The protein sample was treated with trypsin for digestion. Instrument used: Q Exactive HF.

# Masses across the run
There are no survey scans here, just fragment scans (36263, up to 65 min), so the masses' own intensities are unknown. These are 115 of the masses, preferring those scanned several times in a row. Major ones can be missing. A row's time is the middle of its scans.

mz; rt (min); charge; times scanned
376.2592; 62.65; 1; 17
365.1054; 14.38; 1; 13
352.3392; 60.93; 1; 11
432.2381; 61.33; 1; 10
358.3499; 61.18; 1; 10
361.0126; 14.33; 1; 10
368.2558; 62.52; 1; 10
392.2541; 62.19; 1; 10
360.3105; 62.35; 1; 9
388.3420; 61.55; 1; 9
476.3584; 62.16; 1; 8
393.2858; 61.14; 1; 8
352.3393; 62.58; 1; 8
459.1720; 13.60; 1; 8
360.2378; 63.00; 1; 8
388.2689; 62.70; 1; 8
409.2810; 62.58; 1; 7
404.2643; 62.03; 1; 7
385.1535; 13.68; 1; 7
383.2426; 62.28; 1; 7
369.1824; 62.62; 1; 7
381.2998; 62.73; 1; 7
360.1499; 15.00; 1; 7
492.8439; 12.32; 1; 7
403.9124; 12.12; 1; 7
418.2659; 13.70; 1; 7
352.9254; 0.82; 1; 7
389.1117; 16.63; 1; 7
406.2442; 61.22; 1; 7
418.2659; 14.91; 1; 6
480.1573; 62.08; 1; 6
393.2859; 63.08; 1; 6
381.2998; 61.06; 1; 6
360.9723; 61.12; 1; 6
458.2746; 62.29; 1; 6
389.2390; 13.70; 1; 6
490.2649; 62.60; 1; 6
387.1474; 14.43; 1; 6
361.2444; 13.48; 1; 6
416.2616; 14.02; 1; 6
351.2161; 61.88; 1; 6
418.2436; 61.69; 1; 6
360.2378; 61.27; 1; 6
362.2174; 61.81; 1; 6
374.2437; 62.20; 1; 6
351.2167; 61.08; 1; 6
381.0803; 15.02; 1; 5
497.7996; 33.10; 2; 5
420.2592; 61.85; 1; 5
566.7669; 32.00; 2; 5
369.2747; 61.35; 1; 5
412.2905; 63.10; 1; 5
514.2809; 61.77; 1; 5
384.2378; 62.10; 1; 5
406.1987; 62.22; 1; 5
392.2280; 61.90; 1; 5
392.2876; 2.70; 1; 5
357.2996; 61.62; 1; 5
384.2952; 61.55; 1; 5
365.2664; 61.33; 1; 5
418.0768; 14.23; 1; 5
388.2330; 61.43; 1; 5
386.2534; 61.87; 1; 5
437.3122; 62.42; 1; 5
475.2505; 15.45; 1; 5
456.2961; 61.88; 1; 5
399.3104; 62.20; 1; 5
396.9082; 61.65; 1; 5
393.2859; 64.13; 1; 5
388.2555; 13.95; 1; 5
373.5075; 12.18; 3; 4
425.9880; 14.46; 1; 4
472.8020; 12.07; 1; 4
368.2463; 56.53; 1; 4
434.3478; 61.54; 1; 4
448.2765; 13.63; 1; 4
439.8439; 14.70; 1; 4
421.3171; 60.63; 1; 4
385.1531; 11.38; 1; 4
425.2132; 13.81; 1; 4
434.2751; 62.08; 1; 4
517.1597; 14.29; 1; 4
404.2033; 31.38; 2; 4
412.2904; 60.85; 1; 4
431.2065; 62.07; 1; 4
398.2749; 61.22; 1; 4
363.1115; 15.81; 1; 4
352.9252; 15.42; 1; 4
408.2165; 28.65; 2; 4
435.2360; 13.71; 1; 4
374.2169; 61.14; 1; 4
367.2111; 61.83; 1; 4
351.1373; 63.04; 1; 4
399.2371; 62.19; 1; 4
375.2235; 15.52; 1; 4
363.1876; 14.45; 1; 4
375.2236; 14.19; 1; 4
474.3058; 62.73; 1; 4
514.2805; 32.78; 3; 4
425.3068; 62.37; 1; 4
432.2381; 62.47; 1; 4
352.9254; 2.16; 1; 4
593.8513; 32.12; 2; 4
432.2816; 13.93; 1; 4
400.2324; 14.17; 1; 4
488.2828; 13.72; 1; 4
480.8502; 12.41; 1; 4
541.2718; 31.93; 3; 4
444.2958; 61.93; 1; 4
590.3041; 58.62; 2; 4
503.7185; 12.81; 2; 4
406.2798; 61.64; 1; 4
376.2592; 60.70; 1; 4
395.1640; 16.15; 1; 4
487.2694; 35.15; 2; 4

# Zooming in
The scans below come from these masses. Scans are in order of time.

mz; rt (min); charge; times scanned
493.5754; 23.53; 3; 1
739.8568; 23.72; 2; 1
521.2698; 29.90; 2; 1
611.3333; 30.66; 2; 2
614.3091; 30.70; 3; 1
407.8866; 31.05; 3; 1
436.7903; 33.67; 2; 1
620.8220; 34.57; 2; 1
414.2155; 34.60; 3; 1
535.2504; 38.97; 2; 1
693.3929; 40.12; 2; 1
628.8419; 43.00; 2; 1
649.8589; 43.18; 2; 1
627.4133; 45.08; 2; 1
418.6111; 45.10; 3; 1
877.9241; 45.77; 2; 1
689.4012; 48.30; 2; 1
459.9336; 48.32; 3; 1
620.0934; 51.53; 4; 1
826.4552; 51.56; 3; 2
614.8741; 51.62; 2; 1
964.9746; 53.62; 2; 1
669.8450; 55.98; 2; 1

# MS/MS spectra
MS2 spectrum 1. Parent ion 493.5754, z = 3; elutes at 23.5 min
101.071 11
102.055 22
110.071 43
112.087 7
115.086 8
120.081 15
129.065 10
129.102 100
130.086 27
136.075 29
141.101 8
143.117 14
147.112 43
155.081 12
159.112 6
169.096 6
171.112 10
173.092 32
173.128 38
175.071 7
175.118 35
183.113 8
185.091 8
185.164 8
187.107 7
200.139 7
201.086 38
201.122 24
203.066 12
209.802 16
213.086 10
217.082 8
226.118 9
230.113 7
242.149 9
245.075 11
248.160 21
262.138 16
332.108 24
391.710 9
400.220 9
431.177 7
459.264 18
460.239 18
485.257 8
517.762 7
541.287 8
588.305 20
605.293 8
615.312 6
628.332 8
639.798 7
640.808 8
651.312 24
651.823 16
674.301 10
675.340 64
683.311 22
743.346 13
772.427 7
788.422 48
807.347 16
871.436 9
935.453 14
Best match: LSDEVKDSPM[Oxidation]VDK 0.85 / LSDEVKDSP[Oxidation]MVDK 0.15
Fragment assignments (best match): 102.055: immonium E, 129.102: y1-H2O, 130.086: y1-NH3, 147.112: y1, 173.128: a2, 183.113: b2-H2O, 201.122: b2, 262.138: y2, 332.108: int SDE, 431.177: int SDEV, 517.762: y9++, 605.293: y5, 628.332: y6-CH4SO, 639.798: y11++, 651.312: y12-CH4SO++, 674.301: y12-H2O++, 683.311: y12++, 807.347: y7, 935.453: y8

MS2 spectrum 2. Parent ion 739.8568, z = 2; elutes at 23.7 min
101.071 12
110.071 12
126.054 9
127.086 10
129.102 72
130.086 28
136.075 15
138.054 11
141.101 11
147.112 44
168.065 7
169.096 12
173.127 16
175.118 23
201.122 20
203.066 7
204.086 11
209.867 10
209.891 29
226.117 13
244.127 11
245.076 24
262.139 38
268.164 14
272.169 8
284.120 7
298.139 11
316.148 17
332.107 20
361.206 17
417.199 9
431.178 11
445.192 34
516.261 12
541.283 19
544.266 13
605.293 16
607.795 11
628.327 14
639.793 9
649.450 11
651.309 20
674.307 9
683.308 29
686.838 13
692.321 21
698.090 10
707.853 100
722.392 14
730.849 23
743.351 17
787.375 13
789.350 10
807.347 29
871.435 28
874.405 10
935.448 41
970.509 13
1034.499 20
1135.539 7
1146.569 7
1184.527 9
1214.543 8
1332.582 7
Same neutral mass as scan 1, at another charge and at about the same time. Recurring here: scan 1's b2, y1, y2, y5, y7, y8, y11++ and y12++.
Best match: LSDEVKDSPM[Oxidation]VDK 0.70 / LSDEVKDSP[Oxidation]MVDK 0.30
Fragment assignments (best match): 129.102: y1-H2O, 130.086: y1-NH3, 147.112: y1, 173.127: a2, 201.122: b2, 203.066: int SD, 244.127: y2-H2O, 245.076: int DE, 262.139: y2, 298.139: b3-H2O, 316.148: b3, 332.107: int SDE, 361.206: y3, 445.192: b4, 516.261: a5, 544.266: b5, 605.293: y5, 607.795: y11-CH4SO++, 628.327: y6-CH4SO, 639.793: y11++, 651.309: y12-CH4SO++, 674.307: y6-H2O, 683.308: y12++, 692.321: y6, 707.853: parent-CH4SO++, 730.849: parent-H2O++, 743.351: y7-CH4SO, 787.375: b7, 789.350: y7-H2O, 807.347: y7, 874.405: b8, 935.448: y8, 970.509: y9-CH4SO, 1034.499: y9, 1332.582: b12

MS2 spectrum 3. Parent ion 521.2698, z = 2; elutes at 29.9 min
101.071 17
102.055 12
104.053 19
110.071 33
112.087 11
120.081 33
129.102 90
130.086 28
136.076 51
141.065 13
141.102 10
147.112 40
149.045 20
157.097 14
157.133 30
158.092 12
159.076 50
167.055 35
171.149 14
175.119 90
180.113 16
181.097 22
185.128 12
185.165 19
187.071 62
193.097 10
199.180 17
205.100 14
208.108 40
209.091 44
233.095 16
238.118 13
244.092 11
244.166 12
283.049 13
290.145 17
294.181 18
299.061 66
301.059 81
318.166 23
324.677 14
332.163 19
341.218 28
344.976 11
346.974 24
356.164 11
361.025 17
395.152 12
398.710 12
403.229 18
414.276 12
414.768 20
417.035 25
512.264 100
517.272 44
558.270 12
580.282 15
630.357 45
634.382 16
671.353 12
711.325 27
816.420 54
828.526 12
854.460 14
Best match: QPGELNIDR 0.99
Fragment assignments: 101.071: a1, 102.055: immonium E, 112.087: immonium R-NH3, 158.092: y1-NH3, 175.119: y1, 208.108: b2-H2O, 209.091: b2-NH3, 290.145: y2, 341.218: int LNI, 395.152: b4-NH3, 403.229: y3, 512.264: parent-H2O++, 517.272: y4, 630.357: y5, 816.420: y7

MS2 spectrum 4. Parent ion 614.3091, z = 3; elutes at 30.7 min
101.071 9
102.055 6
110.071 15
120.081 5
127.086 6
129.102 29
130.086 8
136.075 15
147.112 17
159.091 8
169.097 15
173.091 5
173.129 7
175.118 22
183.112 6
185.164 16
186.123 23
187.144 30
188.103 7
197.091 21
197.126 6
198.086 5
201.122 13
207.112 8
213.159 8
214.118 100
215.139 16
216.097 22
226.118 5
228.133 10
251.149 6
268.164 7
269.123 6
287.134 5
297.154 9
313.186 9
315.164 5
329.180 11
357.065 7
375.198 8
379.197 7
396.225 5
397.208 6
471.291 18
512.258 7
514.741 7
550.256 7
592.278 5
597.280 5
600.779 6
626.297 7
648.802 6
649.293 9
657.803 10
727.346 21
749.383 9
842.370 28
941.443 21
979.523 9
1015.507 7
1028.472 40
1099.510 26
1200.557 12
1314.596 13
Best match: VNVTINTASVDTNHAER 0.99
Fragment assignments: 102.055: immonium E, 110.071: immonium H, 173.091: int TA, 173.129: int VT-CO, 175.118: y1, 183.112: int VT-H2O, 186.123: a2, 187.144: int TI-CO, 188.103: y3++, 197.091: b2-NH3, 198.086: int NT-H2O, 201.122: int VT, 214.118: b2, 215.139: int TI, 216.097: int NT, 228.133: int IN, 287.134: y2-NH3, 297.154: int NVT-H2O, 313.186: b3, 315.164: int NVT, 329.180: int TIN, 375.198: y3, 396.225: b4-H2O, 397.208: b4-NH3, 512.258: y4, 514.741: y9++, 550.256: y10++, 600.779: y11++, 626.297: y5, 648.802: y12-H2O++, 649.293: y12-NH3++, 657.803: y12++, 727.346: y6, 842.370: y7, 941.443: y8, 1028.472: y9, 1099.510: y10, 1200.557: y11, 1314.596: y12

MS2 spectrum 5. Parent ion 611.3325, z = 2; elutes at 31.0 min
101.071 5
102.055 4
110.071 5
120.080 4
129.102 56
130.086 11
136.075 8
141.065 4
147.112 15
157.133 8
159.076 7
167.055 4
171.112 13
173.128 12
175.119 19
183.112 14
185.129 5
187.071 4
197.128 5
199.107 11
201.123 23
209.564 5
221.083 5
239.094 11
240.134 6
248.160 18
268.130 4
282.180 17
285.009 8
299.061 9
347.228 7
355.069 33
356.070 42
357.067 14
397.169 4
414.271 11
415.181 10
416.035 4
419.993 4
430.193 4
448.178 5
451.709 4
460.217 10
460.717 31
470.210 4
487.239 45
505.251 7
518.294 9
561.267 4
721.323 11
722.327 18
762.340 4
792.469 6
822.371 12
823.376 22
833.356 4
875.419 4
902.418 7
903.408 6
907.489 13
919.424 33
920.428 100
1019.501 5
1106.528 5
Best match: GEKDFNALVTK 0.90
Fragment assignments: 102.055: immonium E, 120.080: immonium F, 129.102: y1-H2O, 130.086: y1-NH3, 147.112: y1, 159.076: a2, 187.071: b2, 248.160: y2, 347.228: y3, 430.193: b4, 518.294: y9++, 762.340: b7, 875.419: b8, 907.489: y8

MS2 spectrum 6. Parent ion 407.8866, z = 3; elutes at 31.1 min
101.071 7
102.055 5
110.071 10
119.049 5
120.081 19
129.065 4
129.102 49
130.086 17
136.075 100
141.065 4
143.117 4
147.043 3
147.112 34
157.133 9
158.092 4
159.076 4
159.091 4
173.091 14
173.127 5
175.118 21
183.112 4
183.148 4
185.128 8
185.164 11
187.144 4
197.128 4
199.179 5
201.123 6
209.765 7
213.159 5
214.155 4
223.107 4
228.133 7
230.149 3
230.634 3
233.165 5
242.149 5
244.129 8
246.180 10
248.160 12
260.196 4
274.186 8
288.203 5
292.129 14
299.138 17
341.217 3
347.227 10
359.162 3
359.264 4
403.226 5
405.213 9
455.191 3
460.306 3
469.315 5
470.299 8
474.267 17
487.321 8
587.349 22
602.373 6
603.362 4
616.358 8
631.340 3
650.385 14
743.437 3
Same neutral mass as scan 5, in a different charge state and at about the same time. Recurring here: that scan's y1, y2 and y3.
Best match: GEKDFNALVTK 0.90
Fragment assignments: 102.055: immonium E, 120.081: immonium F, 129.102: y1-H2O, 130.086: y1-NH3, 147.112: y1, 159.076: a2, 230.149: y2-H2O, 248.160: y2, 347.227: y3, 460.306: y4
Likely interfering peptide: AGVLAEVR (2+), giving 129.065: b2, 175.118: y1, 228.133: b3, 274.186: y2, 341.217: b4, 474.267: y4, 587.349: y5, 743.437: y7

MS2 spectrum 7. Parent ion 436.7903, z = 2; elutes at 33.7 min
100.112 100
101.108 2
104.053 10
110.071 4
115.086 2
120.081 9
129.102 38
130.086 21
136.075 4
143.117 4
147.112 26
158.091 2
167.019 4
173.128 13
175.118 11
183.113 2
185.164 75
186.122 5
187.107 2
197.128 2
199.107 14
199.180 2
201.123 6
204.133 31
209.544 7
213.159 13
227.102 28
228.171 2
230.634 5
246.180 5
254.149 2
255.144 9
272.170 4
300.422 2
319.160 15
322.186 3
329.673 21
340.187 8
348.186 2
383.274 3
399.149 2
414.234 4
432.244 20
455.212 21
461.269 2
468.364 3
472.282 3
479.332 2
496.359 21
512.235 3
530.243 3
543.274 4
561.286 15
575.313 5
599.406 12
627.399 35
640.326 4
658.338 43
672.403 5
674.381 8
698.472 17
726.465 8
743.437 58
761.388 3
Best match: RILLMVK 0.95
Fragment assignments: 101.108: immonium K, 104.053: immonium M, 129.102: y1-H2O, 130.086: y1-NH3, 147.112: y1, 228.171: y2-H2O, 246.180: y2, 383.274: b3, 468.364: a4, 479.332: b4-NH3, 496.359: b4, 599.406: a5, 627.399: b5, 698.472: a6, 726.465: b6

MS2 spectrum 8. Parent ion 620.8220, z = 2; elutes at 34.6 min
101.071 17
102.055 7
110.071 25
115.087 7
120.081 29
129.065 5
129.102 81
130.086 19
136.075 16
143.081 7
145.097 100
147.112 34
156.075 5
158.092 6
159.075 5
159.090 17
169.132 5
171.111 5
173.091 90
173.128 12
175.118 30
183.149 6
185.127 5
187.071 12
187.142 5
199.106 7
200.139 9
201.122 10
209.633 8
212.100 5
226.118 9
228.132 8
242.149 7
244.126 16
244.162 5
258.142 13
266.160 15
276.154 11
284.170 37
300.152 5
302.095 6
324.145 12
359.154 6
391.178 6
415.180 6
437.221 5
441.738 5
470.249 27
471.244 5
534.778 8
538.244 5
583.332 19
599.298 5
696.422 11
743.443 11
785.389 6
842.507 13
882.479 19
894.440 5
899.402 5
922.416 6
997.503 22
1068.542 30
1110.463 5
Best match: TAADGEILWHK 0.99
Fragment assignments: 102.055: immonium E, 110.071: immonium H, 115.087: int AA-CO, 129.102: y1-H2O, 130.086: y1-NH3, 143.081: int AA, 145.097: a2, 147.112: y1, 159.075: int AD-CO, 159.090: immonium W, 173.091: b2, 187.071: int AD, 226.118: b3-H2O, 244.126: b3, 266.160: y2-H2O, 284.170: y2, 300.152: int GEI, 302.095: int DGE, 324.145: int WH, 359.154: b4, 415.180: int DGEI, 441.738: y7++, 470.249: y3, 534.778: y9++, 583.332: y4, 696.422: y5, 882.479: y7, 997.503: y8, 1068.542: y9

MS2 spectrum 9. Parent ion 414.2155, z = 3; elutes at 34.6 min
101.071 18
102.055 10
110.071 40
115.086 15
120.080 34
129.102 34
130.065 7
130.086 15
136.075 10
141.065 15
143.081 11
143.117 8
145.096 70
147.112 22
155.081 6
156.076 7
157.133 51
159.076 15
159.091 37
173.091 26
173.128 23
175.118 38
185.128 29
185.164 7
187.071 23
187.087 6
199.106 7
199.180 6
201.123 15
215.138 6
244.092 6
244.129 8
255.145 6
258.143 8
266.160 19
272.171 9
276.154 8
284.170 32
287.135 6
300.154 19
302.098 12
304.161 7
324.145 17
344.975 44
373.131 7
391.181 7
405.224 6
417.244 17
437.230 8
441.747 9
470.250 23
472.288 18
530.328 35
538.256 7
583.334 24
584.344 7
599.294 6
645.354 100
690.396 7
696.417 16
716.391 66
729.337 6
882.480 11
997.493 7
Same neutral mass as scan 8, at another charge and at about the same time. Recurring here: that scan's b3, y1, y2, y3, y4, y5, y7 and y7++.
Best match: TAADGEILWHK 0.99
Fragment assignments: 102.055: immonium E, 110.071: immonium H, 129.102: y1-H2O, 130.086: y1-NH3, 145.096: a2, 147.112: y1, 155.081: b2-H2O, 159.091: immonium W, 173.091: b2, 244.092: int ADG, 244.129: b3, 266.160: y2-H2O, 284.170: y2, 300.154: int GEI, 302.098: int DGE, 373.131: int ADGE, 437.230: int LWH, 441.747: y7++, 470.250: y3, 583.334: y4, 696.417: y5, 882.480: y7

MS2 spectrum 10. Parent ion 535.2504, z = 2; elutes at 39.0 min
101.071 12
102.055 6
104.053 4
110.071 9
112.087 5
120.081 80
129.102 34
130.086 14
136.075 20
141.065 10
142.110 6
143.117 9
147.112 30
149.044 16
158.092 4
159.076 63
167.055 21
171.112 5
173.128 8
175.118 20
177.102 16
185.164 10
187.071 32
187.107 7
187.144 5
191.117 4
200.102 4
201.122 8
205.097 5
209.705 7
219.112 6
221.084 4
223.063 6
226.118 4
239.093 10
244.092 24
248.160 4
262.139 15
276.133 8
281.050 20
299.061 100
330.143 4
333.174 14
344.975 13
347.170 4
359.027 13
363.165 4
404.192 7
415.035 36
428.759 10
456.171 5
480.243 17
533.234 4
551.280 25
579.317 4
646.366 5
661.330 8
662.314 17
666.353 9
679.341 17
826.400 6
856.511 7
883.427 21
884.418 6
Best match: DAGFQAFADK 0.99
Fragment assignments: 101.071: immonium Q, 120.081: immonium F, 129.102: y1-H2O, 130.086: y1-NH3, 147.112: y1, 159.076: a2, 177.102: int GF-CO, 187.071: b2, 191.117: int AF-CO, 200.102: int QA, 205.097: int GF, 219.112: int AF, 244.092: b3, 262.139: y2, 276.133: int FQ, 333.174: y3, 347.170: int FQA, 404.192: int AGFQ, 480.243: y4, 551.280: y5, 661.330: y6-H2O, 662.314: y6-NH3, 679.341: y6, 826.400: y7, 883.427: y8

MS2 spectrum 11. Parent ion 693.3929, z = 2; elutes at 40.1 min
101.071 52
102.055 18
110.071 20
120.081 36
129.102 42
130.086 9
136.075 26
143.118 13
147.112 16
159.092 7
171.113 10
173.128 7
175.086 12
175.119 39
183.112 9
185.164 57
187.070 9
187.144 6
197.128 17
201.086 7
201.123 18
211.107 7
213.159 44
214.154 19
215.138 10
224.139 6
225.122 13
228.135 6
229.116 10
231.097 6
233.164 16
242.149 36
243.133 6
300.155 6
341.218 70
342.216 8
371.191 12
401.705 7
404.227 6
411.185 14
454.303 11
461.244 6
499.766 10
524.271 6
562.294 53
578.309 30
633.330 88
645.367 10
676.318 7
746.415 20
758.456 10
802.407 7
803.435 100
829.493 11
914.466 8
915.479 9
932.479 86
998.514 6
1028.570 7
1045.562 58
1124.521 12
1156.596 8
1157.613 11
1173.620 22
Best match: VIQLEGIAGTSAAR 0.99
Fragment assignments: 101.071: immonium Q, 102.055: immonium E, 143.118: int GI-CO, 171.113: int GI, 175.119: y1, 185.164: a2, 187.070: int EG, 213.159: b2, 214.154: int IQ-CO, 215.138: int LE-CO, 225.122: int LE-H2O, 242.149: int IQ, 243.133: int LE, 300.155: int LEG, 341.218: b3, 371.191: int QLE, 404.227: y4, 454.303: b4, 562.294: y6, 578.309: y12-H2O++, 633.330: y7, 746.415: y8, 803.435: y9, 914.466: y10-H2O, 932.479: y10, 1045.562: y11, 1156.596: y12-NH3, 1173.620: y12

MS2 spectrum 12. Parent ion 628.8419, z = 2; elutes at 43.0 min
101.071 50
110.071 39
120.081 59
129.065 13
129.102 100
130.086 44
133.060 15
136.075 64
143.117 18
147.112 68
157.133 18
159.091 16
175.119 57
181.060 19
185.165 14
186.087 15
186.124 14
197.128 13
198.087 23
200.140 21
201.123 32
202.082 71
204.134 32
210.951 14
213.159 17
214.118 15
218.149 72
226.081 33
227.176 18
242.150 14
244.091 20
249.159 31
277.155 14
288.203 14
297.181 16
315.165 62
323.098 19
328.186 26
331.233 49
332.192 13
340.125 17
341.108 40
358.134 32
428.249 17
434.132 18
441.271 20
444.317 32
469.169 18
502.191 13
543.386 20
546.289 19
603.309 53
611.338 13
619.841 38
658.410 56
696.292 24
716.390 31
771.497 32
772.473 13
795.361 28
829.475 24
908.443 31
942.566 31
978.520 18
Best match: QNDQIDVLIAK 0.90
Fragment assignments: 101.071: a1, 129.102: y1-H2O, 130.086: y1-NH3, 147.112: y1, 200.140: y2-H2O, 201.123: y2-NH3, 218.149: y2, 226.081: b2-NH3, 328.186: int IDV, 331.233: y3, 340.125: b3-H2O, 341.108: b3-NH3, 358.134: b3, 441.271: y8-H2O++, 444.317: y4, 469.169: b4-NH3, 543.386: y5, 619.841: parent-H2O++, 658.410: y6, 696.292: b6-H2O, 771.497: y7, 795.361: b7-H2O, 908.443: b8-H2O

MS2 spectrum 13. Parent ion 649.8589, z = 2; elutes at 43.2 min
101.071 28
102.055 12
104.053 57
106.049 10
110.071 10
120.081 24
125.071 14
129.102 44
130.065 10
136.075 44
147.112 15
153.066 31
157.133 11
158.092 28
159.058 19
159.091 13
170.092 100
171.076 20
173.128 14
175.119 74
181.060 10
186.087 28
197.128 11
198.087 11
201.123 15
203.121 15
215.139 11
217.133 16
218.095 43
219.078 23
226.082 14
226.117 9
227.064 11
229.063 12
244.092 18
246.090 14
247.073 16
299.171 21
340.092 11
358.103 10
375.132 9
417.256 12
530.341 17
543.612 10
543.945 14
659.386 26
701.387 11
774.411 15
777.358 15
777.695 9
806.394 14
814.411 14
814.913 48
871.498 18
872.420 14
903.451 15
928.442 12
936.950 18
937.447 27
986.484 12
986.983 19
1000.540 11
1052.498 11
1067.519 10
Best match: NALEGLLQQQGK 0.90
Fragment assignments: 101.071: immonium Q, 102.055: immonium E, 129.102: y1-H2O, 147.112: y1, 158.092: a2, 186.087: b2, 299.171: b3, 701.387: y6, 871.498: y8, 1000.540: y9

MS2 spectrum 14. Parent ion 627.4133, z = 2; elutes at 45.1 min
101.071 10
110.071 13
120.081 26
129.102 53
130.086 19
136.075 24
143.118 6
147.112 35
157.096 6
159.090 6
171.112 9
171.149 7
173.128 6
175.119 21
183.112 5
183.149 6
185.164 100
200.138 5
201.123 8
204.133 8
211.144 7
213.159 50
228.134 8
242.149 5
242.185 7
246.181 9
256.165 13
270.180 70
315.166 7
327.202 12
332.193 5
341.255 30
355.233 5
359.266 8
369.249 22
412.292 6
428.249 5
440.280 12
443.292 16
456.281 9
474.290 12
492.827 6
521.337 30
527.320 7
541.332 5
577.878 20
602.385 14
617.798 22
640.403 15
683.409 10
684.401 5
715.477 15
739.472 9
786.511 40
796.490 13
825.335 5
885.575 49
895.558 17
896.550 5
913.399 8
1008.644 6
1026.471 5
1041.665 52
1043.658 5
Best match: VLGVVALKDIVK 0.99
Fragment assignments: 129.102: y1-H2O, 130.086: y1-NH3, 143.118: int LG-CO, 147.112: y1, 157.096: int GV, 171.112: int LG, 185.164: a2, 213.159: b2, 242.185: a3, 246.181: y2, 256.165: int GVV, 270.180: b3, 327.202: int GVVA, 341.255: y3-H2O, 359.266: y3, 369.249: b4, 412.292: int VALK, 428.249: int ALKD, 443.292: y8++, 456.281: y4-H2O, 474.290: y4, 492.827: y9++, 521.337: y10++, 577.878: y11++, 602.385: y5, 715.477: y6, 786.511: y7, 885.575: y8, 895.558: b9, 1008.644: b10, 1041.665: y10

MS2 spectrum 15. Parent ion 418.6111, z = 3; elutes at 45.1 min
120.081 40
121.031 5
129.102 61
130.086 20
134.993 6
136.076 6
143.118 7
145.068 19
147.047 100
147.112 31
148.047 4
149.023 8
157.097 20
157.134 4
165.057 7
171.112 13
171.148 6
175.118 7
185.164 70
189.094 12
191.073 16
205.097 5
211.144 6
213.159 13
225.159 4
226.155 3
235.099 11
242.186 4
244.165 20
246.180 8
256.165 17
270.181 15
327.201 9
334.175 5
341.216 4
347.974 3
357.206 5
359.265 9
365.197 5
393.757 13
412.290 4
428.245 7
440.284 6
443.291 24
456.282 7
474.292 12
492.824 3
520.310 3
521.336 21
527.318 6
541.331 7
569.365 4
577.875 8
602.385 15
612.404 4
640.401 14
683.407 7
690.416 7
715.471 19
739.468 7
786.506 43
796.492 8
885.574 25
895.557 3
The same neutral mass as scan 14, at another charge and at about the same time. The peaks in common include that scan's y5, y6, y7, y8, y8++, y9++, y10++ and y11++.
Best match: VLGVVALKDIVK 0.99
Fragment assignments: 129.102: y1-H2O, 130.086: y1-NH3, 143.118: int LG-CO, 147.112: y1, 157.097: int GV, 171.112: int LG, 185.164: a2, 213.159: b2, 242.186: a3, 246.180: y2, 256.165: int GVV, 270.181: b3, 327.201: int GVVA, 359.265: y3, 393.757: y7++, 412.290: int VALK, 443.291: y8++, 456.282: y4-H2O, 474.292: y4, 492.824: y9++, 521.336: y10++, 569.365: y11-NH3++, 577.875: y11++, 602.385: y5, 715.471: y6, 786.506: y7, 885.574: y8, 895.557: b9

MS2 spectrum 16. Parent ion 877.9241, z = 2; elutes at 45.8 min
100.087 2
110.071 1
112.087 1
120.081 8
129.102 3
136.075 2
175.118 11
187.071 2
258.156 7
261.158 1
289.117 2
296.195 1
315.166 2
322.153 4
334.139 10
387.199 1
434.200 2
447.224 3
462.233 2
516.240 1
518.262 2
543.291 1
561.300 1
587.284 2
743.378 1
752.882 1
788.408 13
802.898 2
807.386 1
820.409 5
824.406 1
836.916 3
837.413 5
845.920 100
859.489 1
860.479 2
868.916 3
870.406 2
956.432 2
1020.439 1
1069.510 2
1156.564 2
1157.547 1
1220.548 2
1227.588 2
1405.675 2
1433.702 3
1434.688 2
Best match: DAFLASLTEAEREM[Oxidation]R 0.99
Fragment assignments: 112.087: immonium R-NH3, 120.081: immonium F, 175.118: y1, 187.071: b2, 258.156: y2-CH4SO, 322.153: y2, 334.139: b3, 387.199: y3-CH4SO, 447.224: b4, 518.262: b5, 587.284: b6-H2O, 743.378: y6-CH4SO, 788.408: y14-CH4SO++, 807.386: y6, 820.409: y14++, 845.920: parent-CH4SO++, 868.916: parent-H2O++, 1020.439: y8-NH3, 1220.548: y10-NH3, 1433.702: b13

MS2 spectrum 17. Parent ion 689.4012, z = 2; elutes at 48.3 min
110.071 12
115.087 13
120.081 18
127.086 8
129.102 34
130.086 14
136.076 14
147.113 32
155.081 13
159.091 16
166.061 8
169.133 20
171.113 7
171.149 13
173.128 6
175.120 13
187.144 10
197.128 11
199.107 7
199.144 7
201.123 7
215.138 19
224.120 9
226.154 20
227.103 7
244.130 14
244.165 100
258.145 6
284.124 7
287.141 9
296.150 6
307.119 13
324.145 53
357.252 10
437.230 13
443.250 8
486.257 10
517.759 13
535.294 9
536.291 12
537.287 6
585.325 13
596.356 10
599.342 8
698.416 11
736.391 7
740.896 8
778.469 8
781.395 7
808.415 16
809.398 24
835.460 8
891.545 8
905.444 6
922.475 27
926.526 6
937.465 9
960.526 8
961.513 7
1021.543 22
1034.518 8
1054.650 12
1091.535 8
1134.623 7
Best match: WHLDSGLIVIPK 0.99
Fragment assignments: 110.071: immonium H, 129.102: y1-H2O, 130.086: y1-NH3, 147.113: y1, 159.091: immonium W, 171.113: int GL, 226.154: y2-H2O, 244.165: y2, 258.145: int SGL, 296.150: a2, 324.145: b2, 357.252: y3, 437.230: b3, 596.356: y11++, 781.395: a7, 809.398: b7, 922.475: b8, 1021.543: b9, 1054.650: y10, 1134.623: b10

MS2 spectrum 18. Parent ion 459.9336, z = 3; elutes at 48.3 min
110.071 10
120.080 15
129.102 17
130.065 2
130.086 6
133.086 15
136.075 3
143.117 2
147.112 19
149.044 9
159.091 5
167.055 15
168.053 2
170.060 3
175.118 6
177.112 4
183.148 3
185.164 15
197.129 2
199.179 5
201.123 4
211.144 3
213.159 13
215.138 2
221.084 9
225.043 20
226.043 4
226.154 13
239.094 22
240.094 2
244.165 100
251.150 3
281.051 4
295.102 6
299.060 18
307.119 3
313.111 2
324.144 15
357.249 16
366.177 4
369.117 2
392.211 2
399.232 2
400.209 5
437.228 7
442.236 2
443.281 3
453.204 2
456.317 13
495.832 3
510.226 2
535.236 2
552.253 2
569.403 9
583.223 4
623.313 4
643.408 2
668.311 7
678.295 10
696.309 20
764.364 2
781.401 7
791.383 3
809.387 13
The same neutral mass as scan 17, in a different charge state and at about the same time. The peaks in common include that scan's b2, b3, b7, y1, y2 and y3.
Best match: WHLDSGLIVIPK 0.99
Fragment assignments: 110.071: immonium H, 129.102: y1-H2O, 130.086: y1-NH3, 147.112: y1, 159.091: immonium W, 183.148: int IP-CO, 185.164: int IV-CO, 211.144: int IP, 213.159: int IV, 226.154: y2-H2O, 244.165: y2, 251.150: int HL, 324.144: b2, 357.249: y3, 366.177: int HLD, 437.228: b3, 456.317: y4, 552.253: b4, 569.403: y5, 668.311: a6, 678.295: b6-H2O, 696.309: b6, 781.401: a7, 791.383: b7-H2O, 809.387: b7

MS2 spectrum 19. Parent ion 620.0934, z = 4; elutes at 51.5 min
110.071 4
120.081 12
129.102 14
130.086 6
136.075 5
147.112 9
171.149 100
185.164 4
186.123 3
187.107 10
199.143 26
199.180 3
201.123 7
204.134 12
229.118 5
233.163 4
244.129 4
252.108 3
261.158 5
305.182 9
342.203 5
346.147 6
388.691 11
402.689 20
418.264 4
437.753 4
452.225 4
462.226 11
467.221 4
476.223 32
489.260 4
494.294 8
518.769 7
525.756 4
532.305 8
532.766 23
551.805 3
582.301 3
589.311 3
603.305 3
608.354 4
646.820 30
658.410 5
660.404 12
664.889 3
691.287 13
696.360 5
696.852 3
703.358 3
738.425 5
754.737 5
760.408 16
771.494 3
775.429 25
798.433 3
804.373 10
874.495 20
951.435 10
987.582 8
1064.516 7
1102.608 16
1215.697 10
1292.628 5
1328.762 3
Best match: VVSGGTHNHLFLLDLVDKNLTGK 0.99
Fragment assignments: 110.071: immonium H, 120.081: immonium F, 129.102: y1-H2O, 130.086: y1-NH3, 147.112: y1, 171.149: a2, 186.123: y2-H2O, 187.107: y2-NH3, 199.143: b2, 201.123: y4-NH3++, 204.134: y2, 229.118: int LD, 233.163: int LF-CO, 244.129: int DK, 252.108: int HN, 261.158: int LF, 305.182: y3, 342.203: int LLD, 418.264: y4, 437.753: y8++, 494.294: y9++, 532.305: y5, 551.805: y10++, 608.354: y11++, 660.404: y6, 664.889: y12++, 738.425: y13++, 760.408: y21+++, 775.429: y7, 874.495: y8, 987.582: y9, 1102.608: y10, 1215.697: y11, 1328.762: y12

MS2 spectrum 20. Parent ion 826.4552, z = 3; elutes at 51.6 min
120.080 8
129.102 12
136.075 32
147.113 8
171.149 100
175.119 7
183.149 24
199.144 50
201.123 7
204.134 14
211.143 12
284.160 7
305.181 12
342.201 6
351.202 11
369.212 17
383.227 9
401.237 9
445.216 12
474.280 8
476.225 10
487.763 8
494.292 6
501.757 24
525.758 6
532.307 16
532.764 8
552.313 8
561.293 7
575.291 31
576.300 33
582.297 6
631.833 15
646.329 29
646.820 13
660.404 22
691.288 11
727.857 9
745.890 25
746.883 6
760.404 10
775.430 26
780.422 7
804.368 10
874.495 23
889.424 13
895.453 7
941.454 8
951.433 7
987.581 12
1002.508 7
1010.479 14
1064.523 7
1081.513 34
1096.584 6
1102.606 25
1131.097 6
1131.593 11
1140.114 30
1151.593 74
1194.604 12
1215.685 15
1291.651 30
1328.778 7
Same neutral mass as scan 19, at another charge and at about the same time. Recurring here: that scan's y7, y8, y9, y9++, y10, y11, y12 and y21+++.
Best match: VVSGGTHNHLFLLDLVDKNLTGK 0.99
Fragment assignments: 120.080: immonium F, 129.102: y1-H2O, 147.113: y1, 171.149: a2, 199.144: b2, 201.123: y4-NH3++, 204.134: y2, 305.181: y3, 342.201: int LLD, 401.237: y4-NH3, 445.216: b9++, 494.292: y9++, 501.757: b10++, 532.307: y5, 575.291: b11++, 631.833: b12++, 660.404: y6, 745.890: b14++, 760.404: y21+++, 775.430: y7, 874.495: y8, 889.424: b9, 987.581: y9, 1002.508: b10, 1096.584: y20++, 1102.606: y10, 1131.097: y21-H2O++, 1131.593: y21-NH3++, 1140.114: y21++, 1215.685: y11, 1328.778: y12

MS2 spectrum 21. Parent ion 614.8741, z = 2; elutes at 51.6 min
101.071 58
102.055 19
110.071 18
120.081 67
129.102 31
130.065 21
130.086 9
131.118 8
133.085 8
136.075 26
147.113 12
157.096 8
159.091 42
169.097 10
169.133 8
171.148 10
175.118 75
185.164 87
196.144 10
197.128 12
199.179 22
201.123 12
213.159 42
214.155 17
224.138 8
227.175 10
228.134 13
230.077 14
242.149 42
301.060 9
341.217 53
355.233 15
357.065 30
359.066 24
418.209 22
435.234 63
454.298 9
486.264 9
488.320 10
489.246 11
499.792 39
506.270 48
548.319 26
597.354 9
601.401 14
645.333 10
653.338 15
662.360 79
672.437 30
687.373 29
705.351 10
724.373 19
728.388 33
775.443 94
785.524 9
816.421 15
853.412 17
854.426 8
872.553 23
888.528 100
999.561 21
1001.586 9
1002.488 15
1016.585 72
Best match: VLQLLNLPYR 0.99
Fragment assignments: 101.071: immonium Q, 136.075: immonium Y, 175.118: y1, 185.164: a2, 199.179: int LL-CO, 213.159: b2, 214.155: int LQ-CO, 227.175: int LL, 228.134: int LN, 242.149: int LQ, 341.217: b3, 355.233: int LQL, 418.209: y3-NH3, 435.234: y3, 454.298: b4, 548.319: y4, 645.333: y5-NH3, 662.360: y5, 775.443: y6, 888.528: y7, 999.561: y8-NH3, 1016.585: y8
Likely interfering peptide: DNESLALSILR (2+), giving 230.077: b2, 488.320: y4, 601.401: y5, 672.437: y6, 785.524: y7, 872.553: y8

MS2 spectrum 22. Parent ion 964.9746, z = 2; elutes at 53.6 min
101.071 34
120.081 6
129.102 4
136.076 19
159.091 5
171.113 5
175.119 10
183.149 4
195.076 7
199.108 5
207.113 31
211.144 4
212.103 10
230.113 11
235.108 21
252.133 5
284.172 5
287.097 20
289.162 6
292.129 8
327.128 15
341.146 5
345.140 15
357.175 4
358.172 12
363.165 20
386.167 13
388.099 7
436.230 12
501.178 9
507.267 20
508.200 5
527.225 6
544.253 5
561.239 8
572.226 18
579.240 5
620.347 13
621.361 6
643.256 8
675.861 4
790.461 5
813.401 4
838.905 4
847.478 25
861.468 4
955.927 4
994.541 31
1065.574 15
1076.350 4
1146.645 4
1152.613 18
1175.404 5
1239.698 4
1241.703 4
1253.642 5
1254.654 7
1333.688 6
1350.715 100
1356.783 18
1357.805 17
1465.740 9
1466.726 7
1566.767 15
Best match: AYQTDPTSAFGGIIAFNR 0.99
Fragment assignments: 101.071: immonium Q, 120.081: immonium F, 136.076: immonium Y, 171.113: int GI, 175.119: y1, 199.108: int PT, 207.113: a2, 212.103: int QT-H2O, 230.113: int QT, 235.108: b2, 289.162: y2, 292.129: int YQ, 327.128: int QTD-H2O, 345.140: int QTD, 357.175: int PTSA, 363.165: b3, 436.230: y3, 507.267: y4, 508.200: int YQTD, 579.240: b5, 620.347: y5, 675.861: y13++, 790.461: y7, 847.478: y8, 994.541: y9, 1065.574: y10, 1152.613: y11, 1333.688: y13-NH3, 1350.715: y13, 1465.740: y14

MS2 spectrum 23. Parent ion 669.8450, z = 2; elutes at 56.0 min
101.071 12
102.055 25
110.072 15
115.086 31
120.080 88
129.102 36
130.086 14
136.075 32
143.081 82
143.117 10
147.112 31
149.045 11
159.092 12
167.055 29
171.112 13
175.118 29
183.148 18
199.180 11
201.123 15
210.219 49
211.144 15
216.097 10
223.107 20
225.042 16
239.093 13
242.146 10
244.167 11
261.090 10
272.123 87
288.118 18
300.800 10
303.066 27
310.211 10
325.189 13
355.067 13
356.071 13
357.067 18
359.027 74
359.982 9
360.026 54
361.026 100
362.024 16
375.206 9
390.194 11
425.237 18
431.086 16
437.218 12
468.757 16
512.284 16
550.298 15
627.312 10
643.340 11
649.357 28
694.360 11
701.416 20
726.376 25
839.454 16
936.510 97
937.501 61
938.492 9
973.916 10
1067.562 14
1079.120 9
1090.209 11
Best match: AAEMPLVDFAFK 0.99
Fragment assignments: 102.055: immonium E, 115.086: a2, 120.080: immonium F, 129.102: y1-H2O, 130.086: y1-NH3, 143.081: b2, 147.112: y1, 272.123: b3, 310.211: int PLV, 425.237: int PLVD, 468.757: y8++, 512.284: y4, 627.312: y5, 643.340: int PLVDFA, 694.360: b7-H2O, 726.376: y6, 839.454: y7, 936.510: y8, 1067.562: y9

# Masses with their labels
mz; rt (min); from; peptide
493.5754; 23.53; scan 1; LSDEVKDSPM[Oxidation]VDK (site uncertain)
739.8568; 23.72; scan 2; LSDEVKDSPM[Oxidation]VDK (site uncertain)
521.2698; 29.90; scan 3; QPGELNIDR
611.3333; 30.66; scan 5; GEKDFNALVTK
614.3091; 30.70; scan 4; VNVTINTASVDTNHAER
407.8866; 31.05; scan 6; GEKDFNALVTK
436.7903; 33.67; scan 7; RILLMVK
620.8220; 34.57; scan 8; TAADGEILWHK
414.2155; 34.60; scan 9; TAADGEILWHK
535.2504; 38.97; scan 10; DAGFQAFADK
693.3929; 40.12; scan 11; VIQLEGIAGTSAAR
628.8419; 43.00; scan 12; QNDQIDVLIAK
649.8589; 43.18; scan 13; NALEGLLQQQGK
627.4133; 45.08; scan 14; VLGVVALKDIVK
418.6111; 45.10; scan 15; VLGVVALKDIVK
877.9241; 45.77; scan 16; DAFLASLTEAEREM[Oxidation]R
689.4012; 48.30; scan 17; WHLDSGLIVIPK
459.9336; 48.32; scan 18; WHLDSGLIVIPK
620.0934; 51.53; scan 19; VVSGGTHNHLFLLDLVDKNLTGK
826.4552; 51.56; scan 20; VVSGGTHNHLFLLDLVDKNLTGK
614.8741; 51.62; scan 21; VLQLLNLPYR
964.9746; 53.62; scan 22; AYQTDPTSAFGGIIAFNR
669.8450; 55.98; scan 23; AAEMPLVDFAFK